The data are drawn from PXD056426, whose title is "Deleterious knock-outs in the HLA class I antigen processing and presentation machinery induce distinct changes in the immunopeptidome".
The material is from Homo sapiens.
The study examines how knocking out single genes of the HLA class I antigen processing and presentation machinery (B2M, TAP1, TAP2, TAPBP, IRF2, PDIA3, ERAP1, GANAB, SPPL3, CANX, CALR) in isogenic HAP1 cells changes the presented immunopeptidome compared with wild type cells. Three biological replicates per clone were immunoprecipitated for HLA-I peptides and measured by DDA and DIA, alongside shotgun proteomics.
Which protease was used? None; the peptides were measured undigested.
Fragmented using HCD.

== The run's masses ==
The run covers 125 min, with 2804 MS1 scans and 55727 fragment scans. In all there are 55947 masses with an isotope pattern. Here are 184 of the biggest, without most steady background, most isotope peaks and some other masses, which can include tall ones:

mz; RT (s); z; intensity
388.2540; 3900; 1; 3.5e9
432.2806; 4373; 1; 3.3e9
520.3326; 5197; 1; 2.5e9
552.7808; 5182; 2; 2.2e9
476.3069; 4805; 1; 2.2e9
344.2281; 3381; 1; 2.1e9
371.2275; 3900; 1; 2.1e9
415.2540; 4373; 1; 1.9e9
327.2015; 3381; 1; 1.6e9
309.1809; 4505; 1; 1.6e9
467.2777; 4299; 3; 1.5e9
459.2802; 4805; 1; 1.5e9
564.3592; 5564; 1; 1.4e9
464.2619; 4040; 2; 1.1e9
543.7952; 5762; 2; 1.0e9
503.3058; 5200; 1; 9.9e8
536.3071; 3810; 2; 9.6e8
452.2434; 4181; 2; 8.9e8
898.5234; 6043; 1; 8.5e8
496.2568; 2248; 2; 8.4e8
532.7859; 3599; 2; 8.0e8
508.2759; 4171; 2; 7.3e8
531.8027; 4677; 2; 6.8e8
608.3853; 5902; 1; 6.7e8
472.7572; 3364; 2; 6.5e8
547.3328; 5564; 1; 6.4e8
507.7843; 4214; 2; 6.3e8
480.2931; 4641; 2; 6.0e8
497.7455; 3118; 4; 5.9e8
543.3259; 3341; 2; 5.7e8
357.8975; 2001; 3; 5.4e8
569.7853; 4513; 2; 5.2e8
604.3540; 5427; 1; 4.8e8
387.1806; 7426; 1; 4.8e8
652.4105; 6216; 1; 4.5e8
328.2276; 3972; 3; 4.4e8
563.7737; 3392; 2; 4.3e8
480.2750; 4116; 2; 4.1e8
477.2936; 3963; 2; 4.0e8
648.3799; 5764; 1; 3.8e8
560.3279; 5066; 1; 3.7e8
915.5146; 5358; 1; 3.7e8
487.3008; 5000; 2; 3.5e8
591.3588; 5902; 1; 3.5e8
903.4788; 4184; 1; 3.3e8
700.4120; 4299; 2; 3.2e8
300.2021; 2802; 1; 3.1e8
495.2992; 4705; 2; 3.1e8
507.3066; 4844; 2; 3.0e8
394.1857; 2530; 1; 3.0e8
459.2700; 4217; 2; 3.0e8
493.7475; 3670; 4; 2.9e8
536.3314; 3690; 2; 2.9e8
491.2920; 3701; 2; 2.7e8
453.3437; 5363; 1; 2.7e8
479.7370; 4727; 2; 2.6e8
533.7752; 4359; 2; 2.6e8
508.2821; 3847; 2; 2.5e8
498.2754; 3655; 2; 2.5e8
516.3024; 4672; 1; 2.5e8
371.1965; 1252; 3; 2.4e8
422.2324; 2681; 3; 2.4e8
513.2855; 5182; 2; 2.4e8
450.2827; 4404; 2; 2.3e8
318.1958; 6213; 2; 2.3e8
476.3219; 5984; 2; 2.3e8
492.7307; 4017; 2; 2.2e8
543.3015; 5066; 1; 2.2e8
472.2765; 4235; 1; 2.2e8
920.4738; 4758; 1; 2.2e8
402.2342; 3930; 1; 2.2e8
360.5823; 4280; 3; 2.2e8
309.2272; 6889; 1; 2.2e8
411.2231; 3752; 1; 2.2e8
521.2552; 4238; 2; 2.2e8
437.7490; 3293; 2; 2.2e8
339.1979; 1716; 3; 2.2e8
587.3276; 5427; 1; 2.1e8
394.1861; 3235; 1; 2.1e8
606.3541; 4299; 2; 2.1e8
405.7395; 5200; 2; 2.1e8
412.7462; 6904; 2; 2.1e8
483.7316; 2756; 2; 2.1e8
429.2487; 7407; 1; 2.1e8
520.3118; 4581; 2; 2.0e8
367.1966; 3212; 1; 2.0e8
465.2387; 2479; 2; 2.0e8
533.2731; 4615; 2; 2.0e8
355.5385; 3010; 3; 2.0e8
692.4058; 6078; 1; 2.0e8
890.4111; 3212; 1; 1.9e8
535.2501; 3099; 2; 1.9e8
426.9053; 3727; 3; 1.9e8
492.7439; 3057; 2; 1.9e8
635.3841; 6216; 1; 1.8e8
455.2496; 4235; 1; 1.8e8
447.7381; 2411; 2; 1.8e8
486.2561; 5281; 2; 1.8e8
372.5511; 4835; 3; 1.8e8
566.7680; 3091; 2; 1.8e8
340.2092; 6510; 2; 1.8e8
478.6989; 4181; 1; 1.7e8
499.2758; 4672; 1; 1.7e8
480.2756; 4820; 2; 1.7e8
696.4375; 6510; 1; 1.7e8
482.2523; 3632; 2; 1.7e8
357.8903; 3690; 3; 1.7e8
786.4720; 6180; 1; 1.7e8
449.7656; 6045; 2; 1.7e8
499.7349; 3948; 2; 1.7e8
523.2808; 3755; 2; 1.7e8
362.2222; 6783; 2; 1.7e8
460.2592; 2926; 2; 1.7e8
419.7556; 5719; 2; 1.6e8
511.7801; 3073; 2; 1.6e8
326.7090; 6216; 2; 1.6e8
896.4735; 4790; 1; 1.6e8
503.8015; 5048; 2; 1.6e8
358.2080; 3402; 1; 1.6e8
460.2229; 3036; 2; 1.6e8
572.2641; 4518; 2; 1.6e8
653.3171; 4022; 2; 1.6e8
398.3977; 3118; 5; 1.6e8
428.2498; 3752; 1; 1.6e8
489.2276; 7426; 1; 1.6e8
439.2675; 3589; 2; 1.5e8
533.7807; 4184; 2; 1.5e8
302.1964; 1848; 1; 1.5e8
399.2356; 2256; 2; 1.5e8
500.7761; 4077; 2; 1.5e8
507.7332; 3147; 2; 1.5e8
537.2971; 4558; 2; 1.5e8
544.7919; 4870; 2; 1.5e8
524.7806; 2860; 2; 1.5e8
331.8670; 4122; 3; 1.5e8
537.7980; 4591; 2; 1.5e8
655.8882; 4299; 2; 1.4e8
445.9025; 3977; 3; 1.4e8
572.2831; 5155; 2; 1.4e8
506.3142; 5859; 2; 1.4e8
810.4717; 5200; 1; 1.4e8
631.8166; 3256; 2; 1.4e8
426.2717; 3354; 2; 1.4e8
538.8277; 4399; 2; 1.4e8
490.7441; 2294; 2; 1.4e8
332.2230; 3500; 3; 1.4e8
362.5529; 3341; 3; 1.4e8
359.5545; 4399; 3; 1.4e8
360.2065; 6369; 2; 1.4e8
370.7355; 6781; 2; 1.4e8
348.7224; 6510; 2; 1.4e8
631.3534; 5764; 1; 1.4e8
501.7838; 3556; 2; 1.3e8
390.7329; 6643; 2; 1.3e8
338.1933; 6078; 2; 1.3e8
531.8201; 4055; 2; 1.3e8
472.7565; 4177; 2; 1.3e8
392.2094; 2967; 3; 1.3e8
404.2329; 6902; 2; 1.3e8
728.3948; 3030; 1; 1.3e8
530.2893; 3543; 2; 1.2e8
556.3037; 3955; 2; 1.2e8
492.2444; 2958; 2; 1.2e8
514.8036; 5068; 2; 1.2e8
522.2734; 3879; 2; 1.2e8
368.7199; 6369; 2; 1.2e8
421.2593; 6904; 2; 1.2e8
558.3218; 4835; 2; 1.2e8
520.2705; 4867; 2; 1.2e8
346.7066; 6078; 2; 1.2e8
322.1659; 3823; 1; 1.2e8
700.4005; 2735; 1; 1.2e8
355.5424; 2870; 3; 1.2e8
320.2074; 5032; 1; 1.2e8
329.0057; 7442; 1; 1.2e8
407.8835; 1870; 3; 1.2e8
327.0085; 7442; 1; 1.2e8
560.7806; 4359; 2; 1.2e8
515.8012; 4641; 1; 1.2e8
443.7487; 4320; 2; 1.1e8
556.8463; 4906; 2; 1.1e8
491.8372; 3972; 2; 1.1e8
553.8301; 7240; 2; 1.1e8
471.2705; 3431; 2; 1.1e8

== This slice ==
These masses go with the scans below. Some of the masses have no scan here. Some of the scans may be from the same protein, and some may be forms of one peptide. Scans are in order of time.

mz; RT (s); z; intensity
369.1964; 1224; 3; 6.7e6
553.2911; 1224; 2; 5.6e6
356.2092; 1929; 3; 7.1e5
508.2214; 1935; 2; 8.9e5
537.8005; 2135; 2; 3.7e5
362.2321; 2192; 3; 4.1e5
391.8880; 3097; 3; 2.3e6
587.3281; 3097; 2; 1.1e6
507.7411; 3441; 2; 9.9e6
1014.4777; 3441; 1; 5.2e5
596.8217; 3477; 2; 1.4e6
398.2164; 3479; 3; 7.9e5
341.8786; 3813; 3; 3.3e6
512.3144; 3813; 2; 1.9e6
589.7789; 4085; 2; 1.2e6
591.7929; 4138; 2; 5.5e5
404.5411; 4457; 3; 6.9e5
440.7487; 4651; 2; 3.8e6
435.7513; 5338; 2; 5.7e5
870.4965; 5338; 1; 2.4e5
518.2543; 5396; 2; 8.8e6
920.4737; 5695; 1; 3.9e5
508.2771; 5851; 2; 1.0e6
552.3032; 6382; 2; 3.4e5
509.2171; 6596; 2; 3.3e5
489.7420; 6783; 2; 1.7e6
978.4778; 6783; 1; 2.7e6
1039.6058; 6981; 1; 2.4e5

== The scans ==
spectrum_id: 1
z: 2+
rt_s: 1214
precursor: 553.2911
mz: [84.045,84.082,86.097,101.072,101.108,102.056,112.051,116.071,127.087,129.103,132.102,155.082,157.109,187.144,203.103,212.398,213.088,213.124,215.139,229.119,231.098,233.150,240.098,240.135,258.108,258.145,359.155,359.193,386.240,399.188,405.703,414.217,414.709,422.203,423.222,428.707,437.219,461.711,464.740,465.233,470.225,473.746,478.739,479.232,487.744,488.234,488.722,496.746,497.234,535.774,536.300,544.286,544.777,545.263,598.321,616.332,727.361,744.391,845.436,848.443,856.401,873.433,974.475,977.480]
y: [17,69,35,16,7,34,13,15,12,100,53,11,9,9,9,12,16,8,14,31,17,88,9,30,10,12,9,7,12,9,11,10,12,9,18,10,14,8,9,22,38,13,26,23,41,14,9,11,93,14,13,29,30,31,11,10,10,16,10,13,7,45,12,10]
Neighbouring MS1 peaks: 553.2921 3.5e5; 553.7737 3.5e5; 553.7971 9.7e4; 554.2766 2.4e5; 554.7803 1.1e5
Matches:
#1 KEKTEQETL | confident
Protein: Sperm-associated antigen 5 (SPAG5, Q96R06)
Fragment annotation: 233.15 is y2, 84.08 is Imm-K-NH3, 132.10 is y1, 873.43 is b7, 487.74 is b8++, 86.10 is Imm-L/I, 102.06 is Imm-E, 240.14 is b2-H2O, 544.78 is precursor-NH3++, 544.29 is precursor-H2O++, 478.74 is b8-H2O++, 479.23 is b8-NH3++, 231.10 is TE internal, 84.05 is Imm-E-H2O, 101.07 is Imm-Q, 744.39 is b6, 213.09 is TE-H2O internal, 215.14 is y2-H2O, 488.23 is EKTE internal, 437.22 is b7++, 848.44 is y7, 974.48 is b8, 386.24 is b3, 258.15 is b2, 598.32 is b5-H2O, 977.48 is y8, 727.36 is b6-NH3, 258.11 is EQ internal, 428.71 is b7-NH3++, 845.44 is a7, 616.33 is b5, 359.16 is TEQ internal, 240.10 is EQ-H2O internal, 203.10 is TE-CO internal, 856.40 is b7-NH3, 101.11 is a1, 359.19 is EKT internal

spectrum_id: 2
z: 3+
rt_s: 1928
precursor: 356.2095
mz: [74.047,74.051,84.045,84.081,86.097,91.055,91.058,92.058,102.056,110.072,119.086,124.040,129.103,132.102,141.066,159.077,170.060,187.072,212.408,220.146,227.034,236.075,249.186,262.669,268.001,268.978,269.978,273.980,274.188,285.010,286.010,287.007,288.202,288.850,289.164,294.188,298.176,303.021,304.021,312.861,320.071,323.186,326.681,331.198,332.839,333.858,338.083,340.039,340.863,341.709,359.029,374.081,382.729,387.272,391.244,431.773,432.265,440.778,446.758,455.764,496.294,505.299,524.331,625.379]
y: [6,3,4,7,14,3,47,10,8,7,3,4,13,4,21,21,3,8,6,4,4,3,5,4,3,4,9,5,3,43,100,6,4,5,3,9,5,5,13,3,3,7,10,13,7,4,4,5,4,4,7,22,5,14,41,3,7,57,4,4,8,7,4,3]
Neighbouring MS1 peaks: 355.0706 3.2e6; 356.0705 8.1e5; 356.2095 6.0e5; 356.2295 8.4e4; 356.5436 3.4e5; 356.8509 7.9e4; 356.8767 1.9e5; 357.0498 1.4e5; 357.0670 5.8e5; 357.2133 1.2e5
Matches:
#1 GEVRTHIRV | confident
Protein: Guanine nucleotide-binding protein-like 3-like protein (GNL3L, Q9NVN8)
Fragment annotation: 440.78 is y7++, 391.24 is y6++, 159.08 is a2, 86.10 is Imm-L/I, 387.27 is y3, 294.19 is y7+++, 496.29 is y8-H2O++, 102.06 is Imm-E, 187.07 is b2, 505.30 is y8++, 110.07 is Imm-H, 432.27 is y7-NH3++, 382.73 is y6-NH3++, 524.33 is y4, 84.05 is Imm-E-H2O, 262.67 is y4++, 274.19 is y2, 431.77 is y7-H2O++, 625.38 is y5

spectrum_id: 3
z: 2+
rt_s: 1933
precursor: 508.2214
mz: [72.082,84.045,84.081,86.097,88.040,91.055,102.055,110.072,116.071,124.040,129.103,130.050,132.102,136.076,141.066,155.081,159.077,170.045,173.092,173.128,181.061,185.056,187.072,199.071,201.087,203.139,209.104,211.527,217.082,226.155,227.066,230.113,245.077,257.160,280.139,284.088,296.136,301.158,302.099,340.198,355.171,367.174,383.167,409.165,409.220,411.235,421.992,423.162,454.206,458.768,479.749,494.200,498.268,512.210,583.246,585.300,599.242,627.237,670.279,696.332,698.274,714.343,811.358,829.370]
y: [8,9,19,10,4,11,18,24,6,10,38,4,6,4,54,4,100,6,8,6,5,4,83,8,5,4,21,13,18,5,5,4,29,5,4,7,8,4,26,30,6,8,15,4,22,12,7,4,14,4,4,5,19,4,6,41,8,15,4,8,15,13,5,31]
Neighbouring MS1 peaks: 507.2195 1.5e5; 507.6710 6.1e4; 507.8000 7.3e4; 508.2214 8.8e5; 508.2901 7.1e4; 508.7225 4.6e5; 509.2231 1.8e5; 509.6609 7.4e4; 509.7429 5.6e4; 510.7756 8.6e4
Matches:
#1 GEDESSAHAL | confident
Protein: Bromodomain adjacent to zinc finger domain protein 2B (BAZ2B, Q9UIF8)
Fragment annotation: 159.08 is a2, 187.07 is b2, 585.30 is y6, 829.37 is y8, 340.20 is y3, 245.08 is ED internal, 302.10 is b3, 110.07 is Imm-H, 209.10 is AH internal, 498.27 is y5, 217.08 is ES internal, 102.06 is Imm-E, 383.17 is SSAH internal, 714.34 is y7, 411.24 is y4, 86.10 is Imm-L/I, 84.05 is Imm-E-H2O, 696.33 is y7-H2O, 296.14 is SAH internal, 367.17 is SAHA internal, 199.07 is ES-H2O internal, 284.09 is b3-H2O, 132.10 is y1, 227.07 is ED-H2O internal, 811.36 is y8-H2O, 280.14 is AHA internal, 203.14 is y2, 88.04 is Imm-D

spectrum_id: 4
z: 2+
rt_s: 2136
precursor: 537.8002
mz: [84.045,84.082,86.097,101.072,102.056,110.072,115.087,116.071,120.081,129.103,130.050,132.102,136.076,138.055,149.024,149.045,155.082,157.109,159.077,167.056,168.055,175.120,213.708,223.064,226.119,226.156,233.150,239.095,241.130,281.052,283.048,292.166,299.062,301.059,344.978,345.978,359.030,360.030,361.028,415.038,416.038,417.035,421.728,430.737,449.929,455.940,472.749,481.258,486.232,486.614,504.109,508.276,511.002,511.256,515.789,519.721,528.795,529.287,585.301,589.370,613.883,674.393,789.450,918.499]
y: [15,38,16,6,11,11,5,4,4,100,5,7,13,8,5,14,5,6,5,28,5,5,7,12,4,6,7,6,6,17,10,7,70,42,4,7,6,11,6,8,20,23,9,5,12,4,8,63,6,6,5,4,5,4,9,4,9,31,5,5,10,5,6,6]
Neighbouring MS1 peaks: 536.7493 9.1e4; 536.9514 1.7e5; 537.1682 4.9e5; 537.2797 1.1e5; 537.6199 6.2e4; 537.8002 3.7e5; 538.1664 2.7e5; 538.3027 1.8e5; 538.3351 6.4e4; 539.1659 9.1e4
Matches:
#1 REEASLRTL | probable
Protein: E3 ubiquitin-protein ligase UBR5 (UBR5, O95071)
Fragment annotation: 529.29 is precursor-NH3++, 86.10 is Imm-L/I, 84.05 is Imm-E-H2O, 102.06 is Imm-E, 421.73 is b7++, 528.80 is precursor-H2O++, 233.15 is y2, 132.10 is y1, 486.23 is b4, 789.45 is y7, 918.50 is y8, 589.37 is y5

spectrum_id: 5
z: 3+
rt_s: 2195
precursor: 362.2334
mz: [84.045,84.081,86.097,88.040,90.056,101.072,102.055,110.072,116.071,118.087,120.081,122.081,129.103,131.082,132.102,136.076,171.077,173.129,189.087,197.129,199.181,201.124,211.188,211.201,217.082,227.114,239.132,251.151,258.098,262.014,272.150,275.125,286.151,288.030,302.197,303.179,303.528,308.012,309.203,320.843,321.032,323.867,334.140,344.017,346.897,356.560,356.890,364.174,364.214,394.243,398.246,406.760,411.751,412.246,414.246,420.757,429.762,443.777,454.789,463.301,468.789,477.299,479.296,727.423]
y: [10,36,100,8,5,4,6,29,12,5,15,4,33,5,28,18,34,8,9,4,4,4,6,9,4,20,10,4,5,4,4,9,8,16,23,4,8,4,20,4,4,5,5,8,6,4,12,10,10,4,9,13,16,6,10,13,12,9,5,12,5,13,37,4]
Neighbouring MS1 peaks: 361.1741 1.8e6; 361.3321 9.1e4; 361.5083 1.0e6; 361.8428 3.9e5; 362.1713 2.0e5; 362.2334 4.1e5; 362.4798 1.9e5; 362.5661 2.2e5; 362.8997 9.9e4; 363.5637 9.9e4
Matches:
#1 REKQGKILL | confident
Protein: rRNA methyltransferase 3, mitochondrial (MRM3, Q9HC36)
Fragment annotation: 86.10 is Imm-L/I, 84.08 is Imm-K-NH3, 132.10 is y1, 411.75 is b7-H2O++, 420.76 is b7++, 477.30 is b8++, 414.25 is b3, 364.21 is b6++, 84.05 is Imm-E-H2O, 286.15 is b2, 102.06 is Imm-E, 412.25 is b7-NH3++, 468.79 is b8-NH3++, 101.07 is Imm-Q, 356.56 is precursor-NH3+++, 727.42 is b6

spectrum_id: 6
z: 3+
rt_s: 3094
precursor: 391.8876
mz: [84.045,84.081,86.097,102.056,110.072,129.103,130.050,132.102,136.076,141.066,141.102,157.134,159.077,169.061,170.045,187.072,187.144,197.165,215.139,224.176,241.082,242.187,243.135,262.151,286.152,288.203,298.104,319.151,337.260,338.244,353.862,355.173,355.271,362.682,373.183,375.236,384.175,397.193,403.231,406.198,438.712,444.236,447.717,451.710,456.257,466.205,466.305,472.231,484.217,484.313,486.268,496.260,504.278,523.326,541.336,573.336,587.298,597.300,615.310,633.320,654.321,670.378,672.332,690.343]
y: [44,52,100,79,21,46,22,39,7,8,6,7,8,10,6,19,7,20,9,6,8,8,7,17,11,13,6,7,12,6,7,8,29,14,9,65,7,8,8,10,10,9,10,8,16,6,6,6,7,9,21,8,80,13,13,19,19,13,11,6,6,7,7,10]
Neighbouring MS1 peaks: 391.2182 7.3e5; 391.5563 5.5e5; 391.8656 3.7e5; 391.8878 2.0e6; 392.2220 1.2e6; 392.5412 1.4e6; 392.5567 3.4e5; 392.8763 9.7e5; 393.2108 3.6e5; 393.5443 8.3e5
Matches:
#1 KLLEGEESRI | possible
#2 KLLEGEESRL | unlikely
The sequence fits with Ile and with Leu.
Protein: Vimentin (VIM, P08670) (or a close relative)
Fragment annotation (first sequence): 86.10 is Imm-L/I, 504.28 is y4, 102.06 is Imm-E, 375.24 is y3, 84.08 is Imm-K-NH3, 84.05 is Imm-E-H2O, 132.10 is y1, 355.27 is b3, 486.27 is y4-H2O, 187.07 is EG internal, 523.33 is b5-H2O, 288.20 is y2, 541.34 is b5, 337.26 is b3-H2O, 615.31 is y5-H2O, 169.06 is EG-H2O internal, 690.34 is y6, 484.31 is b4, 215.14 is LE-CO internal, 373.18 is ESR internal, 355.17 is ESR-H2O internal, 242.19 is b2, 159.08 is EG-CO internal, 243.14 is LE internal, 672.33 is y6-H2O, 670.38 is b6, 338.24 is b3-NH3, 224.18 is b2-H2O, 633.32 is y5, 466.31 is b4-H2O

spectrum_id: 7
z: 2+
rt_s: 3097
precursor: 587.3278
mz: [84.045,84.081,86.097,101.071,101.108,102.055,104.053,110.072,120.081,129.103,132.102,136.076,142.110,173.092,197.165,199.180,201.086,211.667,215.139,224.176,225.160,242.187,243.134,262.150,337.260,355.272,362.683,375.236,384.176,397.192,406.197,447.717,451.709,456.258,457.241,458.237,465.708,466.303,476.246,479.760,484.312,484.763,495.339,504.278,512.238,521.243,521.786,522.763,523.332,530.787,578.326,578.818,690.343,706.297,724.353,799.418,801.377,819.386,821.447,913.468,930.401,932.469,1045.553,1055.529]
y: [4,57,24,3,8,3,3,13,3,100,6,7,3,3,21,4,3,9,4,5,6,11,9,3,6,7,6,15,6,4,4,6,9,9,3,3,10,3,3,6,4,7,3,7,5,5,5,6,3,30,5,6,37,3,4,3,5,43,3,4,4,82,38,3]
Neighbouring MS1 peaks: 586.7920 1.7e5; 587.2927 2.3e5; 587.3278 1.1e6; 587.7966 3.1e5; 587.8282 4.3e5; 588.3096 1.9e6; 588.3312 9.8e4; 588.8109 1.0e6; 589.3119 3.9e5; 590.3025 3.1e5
Matches:
#1 KLLEGEESRI | possible
#2 KLLEGEESRL | unlikely
The sequence fits with Ile and with Leu.
Protein: Vimentin (VIM, P08670) (or a close relative)
Fragment annotation (first sequence): 932.47 is y8, 84.08 is Imm-K-NH3, 819.39 is y7, 1045.55 is y9, 690.34 is y6, 86.10 is Imm-L/I, 375.24 is y3, 242.19 is b2, 243.13 is LE internal, 101.11 is a1, 355.27 is b3, 504.28 is y4, 225.16 is b2-NH3, 337.26 is b3-H2O, 132.10 is y1, 578.82 is precursor-NH3++, 801.38 is y7-H2O, 224.18 is b2-H2O, 578.33 is precursor-H2O++, 521.79 is b9++, 84.05 is Imm-E-H2O, 484.31 is b4, 215.14 is LE-CO internal, 466.30 is b4-H2O, 102.06 is Imm-E, 799.42 is b7

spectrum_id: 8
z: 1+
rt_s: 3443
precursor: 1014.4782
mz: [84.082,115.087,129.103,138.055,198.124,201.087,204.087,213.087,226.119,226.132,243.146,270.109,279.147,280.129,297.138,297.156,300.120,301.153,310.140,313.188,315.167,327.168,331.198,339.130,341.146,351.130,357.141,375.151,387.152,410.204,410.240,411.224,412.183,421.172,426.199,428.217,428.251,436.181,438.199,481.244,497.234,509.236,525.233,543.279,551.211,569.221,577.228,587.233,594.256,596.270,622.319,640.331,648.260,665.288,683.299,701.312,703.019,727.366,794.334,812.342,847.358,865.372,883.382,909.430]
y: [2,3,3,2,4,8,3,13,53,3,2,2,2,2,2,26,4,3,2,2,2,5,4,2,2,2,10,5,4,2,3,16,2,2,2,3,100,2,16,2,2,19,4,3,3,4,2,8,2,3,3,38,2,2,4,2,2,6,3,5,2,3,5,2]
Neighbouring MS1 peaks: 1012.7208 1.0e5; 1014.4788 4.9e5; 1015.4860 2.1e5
Matches:
#1 AESSPDPQAL | confident
Protein: Bromodomain adjacent to zinc finger domain protein 2A (BAZ2A, Q9UIF9)
Fragment annotation: 428.25 is y4, 226.12 is PQ internal, 640.33 is y6, 297.16 is PQA internal, 509.24 is PDPQA internal, 438.20 is PDPQ internal, 213.09 is PD internal, 587.23 is b6, 201.09 is b2, 727.37 is y7, 883.38 is b9, 375.15 is b4, 812.34 is b8, 198.12 is PQ-CO internal, 387.15 is SSPD internal, 331.20 is y3, 300.12 is SPD internal, 569.22 is b6-H2O, 410.24 is y4-H2O, 622.32 is y6-H2O, 865.37 is b9-H2O, 794.33 is b8-H2O, 543.28 is y5, 412.18 is DPQA internal, 313.19 is y3-H2O, 341.15 is DPQ internal, 310.14 is PDP internal

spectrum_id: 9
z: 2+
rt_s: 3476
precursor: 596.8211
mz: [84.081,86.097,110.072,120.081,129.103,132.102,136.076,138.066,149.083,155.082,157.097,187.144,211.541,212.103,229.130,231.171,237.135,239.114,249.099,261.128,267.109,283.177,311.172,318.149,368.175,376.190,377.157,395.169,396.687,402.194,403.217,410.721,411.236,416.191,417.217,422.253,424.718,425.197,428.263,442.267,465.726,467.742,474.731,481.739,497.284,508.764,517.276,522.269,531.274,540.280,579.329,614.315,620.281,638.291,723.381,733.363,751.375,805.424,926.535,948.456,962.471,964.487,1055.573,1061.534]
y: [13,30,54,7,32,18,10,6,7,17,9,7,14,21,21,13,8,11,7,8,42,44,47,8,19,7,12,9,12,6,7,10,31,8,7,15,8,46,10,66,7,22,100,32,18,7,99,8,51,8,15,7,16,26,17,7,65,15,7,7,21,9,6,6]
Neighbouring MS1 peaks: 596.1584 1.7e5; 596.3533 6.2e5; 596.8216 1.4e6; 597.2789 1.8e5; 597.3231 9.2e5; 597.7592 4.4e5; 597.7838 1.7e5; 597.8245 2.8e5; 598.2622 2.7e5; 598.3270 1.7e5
Matches:
#1 HEQKDIPGGVL | confident
Protein: Cullin-7 (CUL7, Q14999)
Fragment annotation: 442.27 is y5, 751.38 is b6, 110.07 is Imm-H, 531.27 is b10++, 311.17 is PGGV internal, 267.11 is b2, 481.74 is b9++, 129.10 is GV-CO internal, 86.10 is Imm-L/I, 638.29 is b5, 212.10 is PGG internal, 962.47 is b9, 132.10 is y1, 723.38 is a6, 155.08 is PG internal, 620.28 is b5-H2O, 231.17 is y2, 84.08 is Imm-K-NH3, 377.16 is b3-H2O, 239.11 is a2, 395.17 is b3, 157.10 is GV internal, 424.72 is b7++, 522.27 is b10-H2O++, 733.36 is b6-H2O, 926.54 is y9, 249.10 is b2-H2O, 376.19 is b6++, 1061.53 is b10, 1055.57 is y10

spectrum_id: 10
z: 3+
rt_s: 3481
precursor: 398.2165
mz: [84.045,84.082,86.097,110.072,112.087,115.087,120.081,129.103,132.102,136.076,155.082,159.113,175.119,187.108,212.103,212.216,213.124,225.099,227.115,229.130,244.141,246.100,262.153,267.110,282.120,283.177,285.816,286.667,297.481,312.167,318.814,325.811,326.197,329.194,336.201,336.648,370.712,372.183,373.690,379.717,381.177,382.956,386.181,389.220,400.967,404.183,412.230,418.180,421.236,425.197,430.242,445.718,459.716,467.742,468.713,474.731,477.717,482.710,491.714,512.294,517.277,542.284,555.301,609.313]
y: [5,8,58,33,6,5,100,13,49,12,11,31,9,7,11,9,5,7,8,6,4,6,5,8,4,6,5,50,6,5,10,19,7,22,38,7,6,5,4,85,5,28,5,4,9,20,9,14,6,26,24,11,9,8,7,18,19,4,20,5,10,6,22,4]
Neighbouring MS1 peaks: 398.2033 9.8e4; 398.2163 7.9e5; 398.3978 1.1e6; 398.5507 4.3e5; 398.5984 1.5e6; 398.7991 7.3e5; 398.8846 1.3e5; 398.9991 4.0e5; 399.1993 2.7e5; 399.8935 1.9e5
Matches:
#1 HEQKDIPGGVL | possible
Protein: Cullin-7 (CUL7, Q14999), if the peptide is right
Fragment annotation: 86.10 is Imm-L/I, 132.10 is y1, 110.07 is Imm-H, 267.11 is b2, 84.08 is Imm-K-NH3, 84.05 is Imm-E-H2O

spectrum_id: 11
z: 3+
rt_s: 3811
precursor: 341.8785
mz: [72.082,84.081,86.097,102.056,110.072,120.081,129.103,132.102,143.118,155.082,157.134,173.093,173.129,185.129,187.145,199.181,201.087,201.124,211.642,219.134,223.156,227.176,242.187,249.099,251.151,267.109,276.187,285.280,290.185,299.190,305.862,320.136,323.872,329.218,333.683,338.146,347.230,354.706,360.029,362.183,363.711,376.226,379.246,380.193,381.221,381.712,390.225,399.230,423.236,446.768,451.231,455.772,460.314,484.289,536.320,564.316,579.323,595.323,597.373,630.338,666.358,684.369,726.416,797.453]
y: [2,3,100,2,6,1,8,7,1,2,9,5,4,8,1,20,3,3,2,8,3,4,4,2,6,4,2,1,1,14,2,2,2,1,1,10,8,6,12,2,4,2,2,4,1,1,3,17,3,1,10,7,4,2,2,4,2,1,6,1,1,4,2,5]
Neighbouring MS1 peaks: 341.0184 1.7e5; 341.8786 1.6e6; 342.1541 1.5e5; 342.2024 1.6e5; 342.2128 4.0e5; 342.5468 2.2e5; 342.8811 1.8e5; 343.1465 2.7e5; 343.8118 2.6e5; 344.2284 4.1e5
Matches:
#1 LLAEHIKSL | confident
Protein: Integrator complex subunit 3 (INTS3, Q68E01)
Fragment annotation: 86.10 is Imm-L/I, 199.18 is a2, 399.23 is y7++, 299.19 is y5++, 451.23 is LAEH internal, 338.15 is AEH internal, 157.13 is LA-CO internal, 219.13 is y2, 185.13 is LA internal, 347.23 is y3, 132.10 is y1, 455.77 is y8++, 110.07 is Imm-H, 251.15 is HI internal, 597.37 is y5, 354.71 is y6-H2O++, 173.09 is AE-CO internal, 797.45 is y7, 460.31 is y4, 227.18 is b2, 267.11 is EH internal, 564.32 is b5, 242.19 is IK internal, 380.19 is EHI internal, 363.71 is y6++, 201.09 is AE internal, 390.23 is y7-H2O++, 201.12 is y2-H2O, 84.08 is Imm-K-NH3, 223.16 is HI-CO internal, 102.06 is Imm-E, 249.10 is EH-H2O internal, 726.42 is y6, 536.32 is a5, 379.25 is HIK internal, 320.14 is AEH-H2O internal, 362.18 is EHI-H2O internal, 446.77 is b8++, 290.19 is y5-H2O++, 329.22 is y3-H2O

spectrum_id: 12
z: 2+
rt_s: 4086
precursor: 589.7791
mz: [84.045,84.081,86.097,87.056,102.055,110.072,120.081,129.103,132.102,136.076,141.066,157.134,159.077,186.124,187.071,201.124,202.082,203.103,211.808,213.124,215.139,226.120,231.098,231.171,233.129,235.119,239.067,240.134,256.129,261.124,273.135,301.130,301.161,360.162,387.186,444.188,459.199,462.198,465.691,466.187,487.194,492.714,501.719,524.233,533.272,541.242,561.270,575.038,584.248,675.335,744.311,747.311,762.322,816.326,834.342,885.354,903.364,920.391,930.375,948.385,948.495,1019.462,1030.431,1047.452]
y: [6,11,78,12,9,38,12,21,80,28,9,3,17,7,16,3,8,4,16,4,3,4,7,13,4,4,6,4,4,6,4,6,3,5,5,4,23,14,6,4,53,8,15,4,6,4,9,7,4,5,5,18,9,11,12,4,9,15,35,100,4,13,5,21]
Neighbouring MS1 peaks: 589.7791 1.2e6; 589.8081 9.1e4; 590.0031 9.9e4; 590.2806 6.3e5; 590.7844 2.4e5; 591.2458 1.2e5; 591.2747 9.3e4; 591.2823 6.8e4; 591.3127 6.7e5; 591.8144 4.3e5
Matches:
#1 GEYHPYSNVL | confident
Protein: Serine/threonine-protein kinase haspin (HASPIN, Q8TF76)
Fragment annotation: 948.39 is b8, 132.10 is y1, 86.10 is Imm-L/I, 487.19 is b4, 110.07 is Imm-H, 930.38 is b8-H2O, 136.08 is Imm-Y, 459.20 is a4, 1047.45 is b9, 747.31 is b6, 159.08 is a2, 187.07 is b2, 920.39 is a8, 462.20 is PYSN internal, 231.17 is y2, 1019.46 is a9, 87.06 is Imm-N, 834.34 is b7, 816.33 is b7-H2O, 561.27 is y9++, 102.06 is Imm-E, 202.08 is SN internal, 261.12 is PY internal, 84.05 is Imm-E-H2O, 465.69 is b8-H2O++, 301.13 is YH internal, 1030.43 is b9-NH3, 675.34 is y6-NH3, 466.19 is b8-NH3++, 233.13 is PY-CO internal, 273.14 is YH-CO internal, 524.23 is b9++, 584.25 is b5, 235.12 is HP internal

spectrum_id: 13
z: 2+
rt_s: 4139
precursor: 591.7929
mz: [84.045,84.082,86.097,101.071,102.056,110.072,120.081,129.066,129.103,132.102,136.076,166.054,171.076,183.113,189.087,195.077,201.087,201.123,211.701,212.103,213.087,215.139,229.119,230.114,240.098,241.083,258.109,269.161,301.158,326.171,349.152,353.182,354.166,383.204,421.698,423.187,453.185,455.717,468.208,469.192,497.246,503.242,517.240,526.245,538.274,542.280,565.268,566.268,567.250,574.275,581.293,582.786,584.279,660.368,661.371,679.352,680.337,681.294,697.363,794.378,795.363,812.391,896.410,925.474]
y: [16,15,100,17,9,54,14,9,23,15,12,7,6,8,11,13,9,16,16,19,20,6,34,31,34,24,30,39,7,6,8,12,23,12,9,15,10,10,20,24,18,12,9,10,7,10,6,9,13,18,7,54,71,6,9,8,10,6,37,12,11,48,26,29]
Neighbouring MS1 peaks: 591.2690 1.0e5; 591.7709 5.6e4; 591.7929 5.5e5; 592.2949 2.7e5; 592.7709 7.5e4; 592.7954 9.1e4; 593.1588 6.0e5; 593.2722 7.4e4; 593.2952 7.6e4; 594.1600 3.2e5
Matches:
#1 QELDLSNNHL | confident
Protein: Leucine-rich repeat and WD repeat-containing protein 1 (LRWD1, Q9UFC0)
Fragment annotation: 86.10 is Imm-L/I, 584.28 is y5, 582.79 is precursor-H2O++, 110.07 is Imm-H, 812.39 is y7, 269.16 is y2, 697.36 is y6, 240.10 is b2-H2O, 229.12 is LD internal, 230.11 is a2, 258.11 is b2, 925.47 is y8, 896.41 is b8-H2O, 469.19 is b4-NH3, 241.08 is b2-NH3, 354.17 is b3-NH3, 468.21 is b4-H2O, 497.25 is y4, 101.07 is a1, 84.05 is Imm-E-H2O, 201.12 is LS internal, 132.10 is y1, 567.25 is y5-NH3, 794.38 is y7-H2O, 353.18 is b3-H2O, 383.20 is y3, 795.36 is y7-NH3, 680.34 is y6-NH3, 453.19 is SNNH internal, 526.25 is b9++, 102.06 is Imm-E, 566.27 is y5-H2O, 517.24 is b9-H2O++, 183.11 is LS-H2O internal, 679.35 is y6-H2O, 581.29 is b5-H2O

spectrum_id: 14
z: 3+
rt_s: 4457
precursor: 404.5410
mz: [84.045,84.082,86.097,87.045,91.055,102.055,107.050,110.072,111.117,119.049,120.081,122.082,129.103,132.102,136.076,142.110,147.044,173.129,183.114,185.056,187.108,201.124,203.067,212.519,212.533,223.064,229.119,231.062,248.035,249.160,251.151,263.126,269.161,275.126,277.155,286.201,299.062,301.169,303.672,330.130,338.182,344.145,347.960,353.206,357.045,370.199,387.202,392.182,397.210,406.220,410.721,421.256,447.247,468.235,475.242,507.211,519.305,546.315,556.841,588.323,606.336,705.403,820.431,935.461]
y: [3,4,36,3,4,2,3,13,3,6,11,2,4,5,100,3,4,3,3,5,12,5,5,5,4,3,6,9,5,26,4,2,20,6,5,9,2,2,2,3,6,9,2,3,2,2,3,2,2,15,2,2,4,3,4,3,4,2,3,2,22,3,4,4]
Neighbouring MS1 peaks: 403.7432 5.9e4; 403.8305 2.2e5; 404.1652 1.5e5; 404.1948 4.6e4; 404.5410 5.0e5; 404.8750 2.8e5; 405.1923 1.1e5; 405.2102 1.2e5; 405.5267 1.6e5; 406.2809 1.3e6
Matches:
#1 YLDDVSLHHL | confident
Protein: Protein MON2 homolog (MON2, Q7Z3U7)
Fragment annotation: 136.08 is Imm-Y, 86.10 is Imm-L/I, 249.16 is a2, 606.34 is y5, 269.16 is y2, 406.22 is y3, 110.07 is Imm-H, 187.11 is VS internal, 344.15 is LDD internal, 231.06 is DD internal, 338.18 is SLH internal, 275.13 is HH internal, 229.12 is LD internal, 203.07 is DD-CO internal, 201.12 is SL internal, 277.16 is b2, 132.10 is y1, 935.46 is y8, 475.24 is SLHH internal, 251.15 is y2-H2O, 519.31 is y4, 820.43 is y7, 183.11 is SL-H2O internal, 507.21 is b4, 353.21 is y6++, 705.40 is y6, 468.24 is y8++, 173.13 is SL-CO internal, 330.13 is DDV internal, 410.72 is y7++, 303.67 is y5++, 392.18 is b3, 588.32 is y5-H2O

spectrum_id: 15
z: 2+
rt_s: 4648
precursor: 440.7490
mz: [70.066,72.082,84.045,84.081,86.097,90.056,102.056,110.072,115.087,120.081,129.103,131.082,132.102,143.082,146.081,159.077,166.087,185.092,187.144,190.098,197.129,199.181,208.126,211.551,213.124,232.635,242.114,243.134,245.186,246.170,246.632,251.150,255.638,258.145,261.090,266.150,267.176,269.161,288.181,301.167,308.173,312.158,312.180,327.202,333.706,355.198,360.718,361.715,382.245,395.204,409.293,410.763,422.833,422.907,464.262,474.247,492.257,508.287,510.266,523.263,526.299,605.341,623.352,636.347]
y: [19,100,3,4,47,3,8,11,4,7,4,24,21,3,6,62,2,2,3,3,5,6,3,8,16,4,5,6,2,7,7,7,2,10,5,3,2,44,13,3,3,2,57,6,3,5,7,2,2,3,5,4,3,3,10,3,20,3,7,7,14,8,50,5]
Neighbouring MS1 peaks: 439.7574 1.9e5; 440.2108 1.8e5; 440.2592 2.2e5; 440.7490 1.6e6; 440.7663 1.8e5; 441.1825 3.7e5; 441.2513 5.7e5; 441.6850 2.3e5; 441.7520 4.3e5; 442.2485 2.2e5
Matches:
#1 SAVPSGLHL | confident
Protein: Serine/threonine-protein kinase haspin (HASPIN, Q8TF76)
Fragment annotation: 72.08 is Imm-V, 159.08 is b2, 312.18 is y6++, 623.35 is y6, 86.10 is Imm-L/I, 269.16 is y2, 131.08 is a2, 132.10 is y1, 492.26 is PSGLH internal, 70.07 is Imm-P, 526.30 is y5, 110.07 is Imm-H, 258.15 is b3, 605.34 is y6-H2O, 251.15 is y2-H2O, 327.20 is a4, 242.11 is PSG internal, 355.20 is b4, 197.13 is VP internal, 508.29 is y5-H2O, 395.20 is SGLH internal, 308.17 is GLH internal, 185.09 is PS internal, 361.72 is y7++, 382.25 is y3

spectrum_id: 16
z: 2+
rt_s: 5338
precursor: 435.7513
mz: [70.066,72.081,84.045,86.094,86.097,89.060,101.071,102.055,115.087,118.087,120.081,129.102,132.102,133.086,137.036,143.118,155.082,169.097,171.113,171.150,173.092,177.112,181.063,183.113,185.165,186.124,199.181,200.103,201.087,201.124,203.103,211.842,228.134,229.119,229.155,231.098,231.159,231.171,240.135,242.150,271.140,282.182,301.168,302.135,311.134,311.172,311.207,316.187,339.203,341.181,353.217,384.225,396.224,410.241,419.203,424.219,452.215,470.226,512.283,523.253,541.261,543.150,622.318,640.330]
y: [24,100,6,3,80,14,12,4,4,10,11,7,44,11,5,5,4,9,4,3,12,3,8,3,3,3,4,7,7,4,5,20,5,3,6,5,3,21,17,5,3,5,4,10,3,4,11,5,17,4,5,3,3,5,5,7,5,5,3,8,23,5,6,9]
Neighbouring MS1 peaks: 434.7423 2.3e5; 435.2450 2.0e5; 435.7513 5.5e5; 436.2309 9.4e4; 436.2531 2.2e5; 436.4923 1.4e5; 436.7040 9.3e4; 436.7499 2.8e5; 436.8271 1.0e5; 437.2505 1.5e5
Matches:
#1 TEAPAAVVI | confident
Protein: rRNA methyltransferase 3, mitochondrial (MRM3, Q9HC36)
Fragment annotation: 72.08 is Imm-V, 86.10 is Imm-L/I, 132.10 is y1, 70.07 is Imm-P, 541.26 is b6, 231.17 is y2, 240.14 is APA internal, 339.20 is PAAV internal, 173.09 is EA-CO internal, 302.14 is b3, 169.10 is AP internal, 640.33 is b7, 523.25 is b6-H2O, 201.09 is EA internal, 622.32 is b7-H2O, 84.05 is Imm-E-H2O, 203.10 is a2, 231.10 is b2, 143.12 is AV-CO internal, 242.15 is AAV internal, 470.23 is b5, 452.22 is b5-H2O, 311.17 is APAA internal, 102.06 is Imm-E, 171.11 is AV internal

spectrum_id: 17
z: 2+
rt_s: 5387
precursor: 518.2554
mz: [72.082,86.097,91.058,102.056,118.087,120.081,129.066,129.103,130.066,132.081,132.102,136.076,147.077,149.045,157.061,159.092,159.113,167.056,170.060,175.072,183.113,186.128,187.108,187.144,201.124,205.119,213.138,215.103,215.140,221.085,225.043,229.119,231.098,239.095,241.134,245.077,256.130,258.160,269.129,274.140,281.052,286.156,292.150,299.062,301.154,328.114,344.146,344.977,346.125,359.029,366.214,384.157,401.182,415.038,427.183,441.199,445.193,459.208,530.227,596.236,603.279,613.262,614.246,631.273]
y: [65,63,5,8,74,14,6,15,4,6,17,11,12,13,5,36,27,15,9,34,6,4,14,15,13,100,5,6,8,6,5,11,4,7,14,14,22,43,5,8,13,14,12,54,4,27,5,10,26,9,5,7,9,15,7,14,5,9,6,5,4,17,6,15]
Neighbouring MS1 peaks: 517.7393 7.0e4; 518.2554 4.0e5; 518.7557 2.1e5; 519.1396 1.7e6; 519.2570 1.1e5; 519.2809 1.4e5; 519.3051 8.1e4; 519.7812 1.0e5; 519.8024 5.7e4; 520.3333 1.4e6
Matches:
#1 WVDETLSSV | confident
Protein: E3 ubiquitin-protein ligase UBR5 (UBR5, O95071)
Fragment annotation: 205.12 is y2, 118.09 is y1, 72.08 is Imm-V, 86.10 is Imm-L/I, 258.16 is a2, 159.09 is Imm-W, 175.07 is SS internal, 328.11 is DET-H2O internal, 346.13 is DET internal, 613.26 is b5-H2O, 187.14 is TL-CO internal, 631.27 is b5, 187.11 is y2-H2O, 286.16 is b2, 245.08 is DE internal, 201.12 is LS internal, 147.08 is SS-CO internal, 292.15 is y3, 401.18 is b3, 459.21 is DETL internal, 215.14 is TL internal, 274.14 is y3-H2O, 102.06 is Imm-E, 215.10 is VD internal, 183.11 is LS-H2O internal, 530.23 is b4, 344.15 is VDE internal, 157.06 is SS-H2O internal, 445.19 is VDET internal, 603.28 is a5, 231.10 is ET internal

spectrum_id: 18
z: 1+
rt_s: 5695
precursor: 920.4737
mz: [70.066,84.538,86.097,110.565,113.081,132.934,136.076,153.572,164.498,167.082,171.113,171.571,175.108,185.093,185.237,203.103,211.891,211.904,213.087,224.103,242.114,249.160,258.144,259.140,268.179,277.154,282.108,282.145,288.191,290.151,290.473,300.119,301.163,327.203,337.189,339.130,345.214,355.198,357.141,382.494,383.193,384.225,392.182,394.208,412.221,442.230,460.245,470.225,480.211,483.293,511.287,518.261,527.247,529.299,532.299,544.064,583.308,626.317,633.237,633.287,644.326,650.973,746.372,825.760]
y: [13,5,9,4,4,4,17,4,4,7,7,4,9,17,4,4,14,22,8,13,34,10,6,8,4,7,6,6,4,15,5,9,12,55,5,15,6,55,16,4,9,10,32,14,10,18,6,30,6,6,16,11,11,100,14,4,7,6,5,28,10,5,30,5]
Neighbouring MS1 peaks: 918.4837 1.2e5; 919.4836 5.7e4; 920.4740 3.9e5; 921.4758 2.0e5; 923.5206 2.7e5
Matches:
#1 YLDPSGLGV | confident
Protein: Rab11 family-interacting protein 3 (RAB11FIP3, O75154)
Fragment annotation: 529.30 is y6, 327.20 is y4-H2O, 355.20 is PSGL internal, 242.11 is PSG internal, 392.18 is b3, 746.37 is b7, 633.29 is b6, 136.08 is Imm-Y, 511.29 is y6-H2O, 357.14 is DPSG internal, 70.07 is Imm-P, 224.10 is PSG-H2O internal, 249.16 is a2, 644.33 is y7, 412.22 is PSGLG internal, 86.10 is Imm-L/I, 300.12 is DPS internal, 175.11 is y2, 277.15 is b2, 626.32 is y7-H2O, 258.14 is SGL internal, 282.11 is DPS-H2O internal, 345.21 is y4, 288.19 is y3

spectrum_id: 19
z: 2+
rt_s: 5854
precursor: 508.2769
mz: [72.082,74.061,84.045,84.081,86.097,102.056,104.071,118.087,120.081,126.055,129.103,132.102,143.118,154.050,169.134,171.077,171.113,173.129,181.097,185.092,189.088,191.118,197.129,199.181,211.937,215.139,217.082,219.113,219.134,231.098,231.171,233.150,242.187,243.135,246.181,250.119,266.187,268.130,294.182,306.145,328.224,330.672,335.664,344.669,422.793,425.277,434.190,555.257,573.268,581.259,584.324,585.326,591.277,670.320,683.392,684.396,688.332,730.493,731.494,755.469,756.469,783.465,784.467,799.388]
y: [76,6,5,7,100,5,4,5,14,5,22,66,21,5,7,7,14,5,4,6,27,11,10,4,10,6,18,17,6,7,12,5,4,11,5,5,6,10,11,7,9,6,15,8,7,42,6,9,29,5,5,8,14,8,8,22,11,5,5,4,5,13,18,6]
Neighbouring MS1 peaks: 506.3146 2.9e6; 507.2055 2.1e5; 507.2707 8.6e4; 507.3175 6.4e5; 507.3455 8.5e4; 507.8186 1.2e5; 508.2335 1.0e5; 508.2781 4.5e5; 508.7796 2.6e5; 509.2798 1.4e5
Matches:
#1 FASPTSPPVL | confident
Protein: Bromodomain adjacent to zinc finger domain protein 2A (BAZ2A, Q9UIF9)
Fragment annotation: 86.10 is Imm-L/I, 72.08 is Imm-V, 132.10 is y1, 425.28 is y4, 573.27 is b6-H2O, 189.09 is TS internal, 219.11 is b2, 120.08 is Imm-F, 591.28 is b6, 231.17 is y2, 191.12 is a2, 294.18 is PPV internal, 688.33 is b7, 197.13 is PV internal, 328.22 is y3, 670.32 is b7-H2O, 306.15 is b3, 171.08 is TS-H2O internal, 169.13 is PV-CO internal, 74.06 is Imm-T, 185.09 is SP internal

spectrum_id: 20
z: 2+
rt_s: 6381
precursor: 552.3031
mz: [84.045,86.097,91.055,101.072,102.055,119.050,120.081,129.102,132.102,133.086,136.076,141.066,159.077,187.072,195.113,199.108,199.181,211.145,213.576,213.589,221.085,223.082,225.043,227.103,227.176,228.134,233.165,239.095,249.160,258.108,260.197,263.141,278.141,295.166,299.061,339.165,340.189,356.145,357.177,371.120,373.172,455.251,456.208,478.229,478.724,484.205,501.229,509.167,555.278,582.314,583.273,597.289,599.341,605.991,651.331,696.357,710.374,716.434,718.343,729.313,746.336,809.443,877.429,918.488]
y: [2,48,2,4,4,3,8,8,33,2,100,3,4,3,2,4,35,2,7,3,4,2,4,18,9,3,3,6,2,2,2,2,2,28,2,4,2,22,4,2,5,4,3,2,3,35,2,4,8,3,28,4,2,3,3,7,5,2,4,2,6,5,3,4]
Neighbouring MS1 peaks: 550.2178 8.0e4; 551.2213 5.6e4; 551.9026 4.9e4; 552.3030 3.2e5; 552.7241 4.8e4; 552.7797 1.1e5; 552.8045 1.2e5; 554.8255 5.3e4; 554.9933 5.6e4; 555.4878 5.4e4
Matches:
#1 LLPEEQVYL | confident
Protein: E3 ubiquitin-protein ligase UBR5 (UBR5, O95071)
Fragment annotation: 136.08 is Imm-Y, 86.10 is Imm-L/I, 199.18 is a2, 484.21 is PEEQ internal, 132.10 is y1, 583.27 is PEEQV internal, 295.17 is y2, 356.15 is PEE internal, 227.10 is PE internal, 227.18 is b2, 746.34 is PEEQVY internal, 710.37 is b6, 809.44 is b7, 199.11 is PE-CO internal, 357.18 is EQV internal, 101.07 is Imm-Q, 339.17 is EQV-H2O internal, 102.06 is Imm-E, 651.33 is y5, 582.31 is b5, 228.13 is QV internal, 877.43 is y7, 84.05 is Imm-E-H2O, 263.14 is VY internal, 258.11 is EQ internal, 211.15 is LP internal, 340.19 is LPE internal

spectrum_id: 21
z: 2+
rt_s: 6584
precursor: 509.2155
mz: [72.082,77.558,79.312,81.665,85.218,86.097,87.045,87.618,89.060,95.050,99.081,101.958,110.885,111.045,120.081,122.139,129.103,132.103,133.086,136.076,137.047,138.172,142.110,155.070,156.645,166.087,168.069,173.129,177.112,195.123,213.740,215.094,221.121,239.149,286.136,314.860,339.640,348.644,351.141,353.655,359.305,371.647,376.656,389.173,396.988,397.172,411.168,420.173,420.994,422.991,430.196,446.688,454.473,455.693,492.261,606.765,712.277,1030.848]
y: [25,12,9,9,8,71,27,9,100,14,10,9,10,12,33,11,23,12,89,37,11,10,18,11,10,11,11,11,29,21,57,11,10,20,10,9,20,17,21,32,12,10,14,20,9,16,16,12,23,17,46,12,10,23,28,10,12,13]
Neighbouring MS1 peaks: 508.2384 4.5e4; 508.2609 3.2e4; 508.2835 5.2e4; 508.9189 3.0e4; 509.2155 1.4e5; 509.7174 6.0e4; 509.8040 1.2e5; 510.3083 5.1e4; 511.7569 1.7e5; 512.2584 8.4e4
Matches: not identified

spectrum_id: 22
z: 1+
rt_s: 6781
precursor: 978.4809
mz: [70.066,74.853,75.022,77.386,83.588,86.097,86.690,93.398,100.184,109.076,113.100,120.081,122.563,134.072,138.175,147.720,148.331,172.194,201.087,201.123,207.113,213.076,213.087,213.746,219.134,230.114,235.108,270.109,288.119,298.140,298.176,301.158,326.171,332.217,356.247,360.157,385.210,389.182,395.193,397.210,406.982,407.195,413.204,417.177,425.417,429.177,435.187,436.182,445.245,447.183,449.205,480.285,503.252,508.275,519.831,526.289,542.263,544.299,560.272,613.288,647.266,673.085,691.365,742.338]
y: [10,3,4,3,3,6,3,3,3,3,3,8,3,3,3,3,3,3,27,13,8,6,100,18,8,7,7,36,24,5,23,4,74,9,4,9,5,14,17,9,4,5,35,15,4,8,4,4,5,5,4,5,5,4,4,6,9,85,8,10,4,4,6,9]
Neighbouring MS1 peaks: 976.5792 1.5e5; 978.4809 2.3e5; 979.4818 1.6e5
Matches:
#1 AESFPDISL | confident
Protein: Early growth response protein 1 (EGR1, P18146)
Fragment annotation: 544.30 is y5, 326.17 is PDI internal, 413.20 is PDIS internal, 201.09 is b2, 288.12 is b3, 417.18 is b4-H2O, 201.12 is y2-H2O, 70.07 is Imm-P, 360.16 is FPD internal, 332.22 is y3, 742.34 is b7-H2O, 120.08 is Imm-F, 219.13 is y2, 86.10 is Imm-L/I, 526.29 is y5-H2O, 691.37 is y6, 407.20 is a4, 647.27 is b6, 435.19 is b4

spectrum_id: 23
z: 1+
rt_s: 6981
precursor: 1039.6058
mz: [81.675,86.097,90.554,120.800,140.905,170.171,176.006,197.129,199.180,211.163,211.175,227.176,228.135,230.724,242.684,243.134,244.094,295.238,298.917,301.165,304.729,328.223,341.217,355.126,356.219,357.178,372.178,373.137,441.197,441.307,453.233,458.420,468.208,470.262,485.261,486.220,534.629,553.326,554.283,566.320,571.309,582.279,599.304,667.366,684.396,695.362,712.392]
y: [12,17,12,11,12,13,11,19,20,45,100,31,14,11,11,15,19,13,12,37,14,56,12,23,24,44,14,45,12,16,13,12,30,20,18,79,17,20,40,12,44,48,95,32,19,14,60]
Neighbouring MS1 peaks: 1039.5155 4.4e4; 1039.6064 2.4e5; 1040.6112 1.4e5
Matches:
#1 ILEENIPVL | confident
Protein: Breast carcinoma-amplified sequence 4 (BCAS4, Q8TDM0)
Fragment annotation: 599.30 is b5, 486.22 is LEEN internal, 712.39 is b6, 328.22 is y3, 582.28 is b5-NH3, 373.14 is EEN internal, 571.31 is a5, 357.18 is ENI internal, 667.37 is y6-NH3, 227.18 is b2, 356.22 is b3, 355.13 is EEN-H2O internal, 199.18 is a2, 684.40 is y6, 485.26 is b4, 86.10 is Imm-L/I, 441.31 is y4, 695.36 is b6-NH3, 372.18 is LEE internal

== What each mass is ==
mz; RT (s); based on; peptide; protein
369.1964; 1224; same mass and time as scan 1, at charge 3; KEKTEQETL; SPAG5
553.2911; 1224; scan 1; KEKTEQETL; SPAG5
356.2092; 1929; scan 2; GEVRTHIRV; GNL3L
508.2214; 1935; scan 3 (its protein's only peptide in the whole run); GEDESSAHAL; BAZ2B (rests on one peptide)
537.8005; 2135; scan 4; REEASLRTL; UBR5
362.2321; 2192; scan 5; REKQGKILL; MRM3
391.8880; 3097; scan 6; KLLEGEESRI (I or L uncertain); VIM (or a close relative)
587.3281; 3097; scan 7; KLLEGEESRI (I or L uncertain); VIM (or a close relative)
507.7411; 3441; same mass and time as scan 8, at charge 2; AESSPDPQAL; BAZ2A
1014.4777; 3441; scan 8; AESSPDPQAL; BAZ2A
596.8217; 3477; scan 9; HEQKDIPGGVL; CUL7
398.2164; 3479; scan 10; HEQKDIPGGVL (uncertain); CUL7, if the peptide is right
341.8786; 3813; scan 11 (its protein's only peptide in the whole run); LLAEHIKSL; INTS3 (rests on one peptide)
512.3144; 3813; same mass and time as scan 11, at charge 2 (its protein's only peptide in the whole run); LLAEHIKSL; INTS3 (rests on one peptide)
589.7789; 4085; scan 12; GEYHPYSNVL; HASPIN
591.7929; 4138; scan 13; QELDLSNNHL; LRWD1
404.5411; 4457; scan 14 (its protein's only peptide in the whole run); YLDDVSLHHL; MON2 (rests on one peptide)
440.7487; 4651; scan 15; SAVPSGLHL; HASPIN
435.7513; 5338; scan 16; TEAPAAVVI; MRM3
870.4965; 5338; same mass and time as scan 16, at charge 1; TEAPAAVVI; MRM3
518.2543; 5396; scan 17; WVDETLSSV; UBR5
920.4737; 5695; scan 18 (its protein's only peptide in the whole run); YLDPSGLGV; RAB11FIP3 (rests on one peptide)
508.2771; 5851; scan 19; FASPTSPPVL; BAZ2A
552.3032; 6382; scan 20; LLPEEQVYL; UBR5
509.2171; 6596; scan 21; not assigned; -
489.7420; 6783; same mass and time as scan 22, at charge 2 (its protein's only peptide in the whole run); AESFPDISL; EGR1 (rests on one peptide)
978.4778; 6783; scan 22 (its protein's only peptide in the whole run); AESFPDISL; EGR1 (rests on one peptide)
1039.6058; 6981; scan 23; ILEENIPVL; BCAS4

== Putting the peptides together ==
- Scans 4, 17 and 20: 3 peptides of E3 ubiquitin-protein ligase UBR5 (UBR5, O95071). These scans cover residues 446-454, 1363-1371 and 1887-1895 of its 2799 residues.
- Scans 5 and 16: 2 peptides of rRNA methyltransferase 3, mitochondrial (MRM3, Q9HC36). These scans cover residues 117-125 and 347-355 of its 420 residues.
- Scans 8 and 19: 2 peptides of Bromodomain adjacent to zinc finger domain protein 2A (BAZ2A, Q9UIF9). These scans cover residues 365-374 and 1313-1322 of its 1905 residues.
- Scans 12 and 15: 2 peptides of Serine/threonine-protein kinase haspin (HASPIN, Q8TF76). These scans cover residues 199-207 and 734-743 of its 798 residues.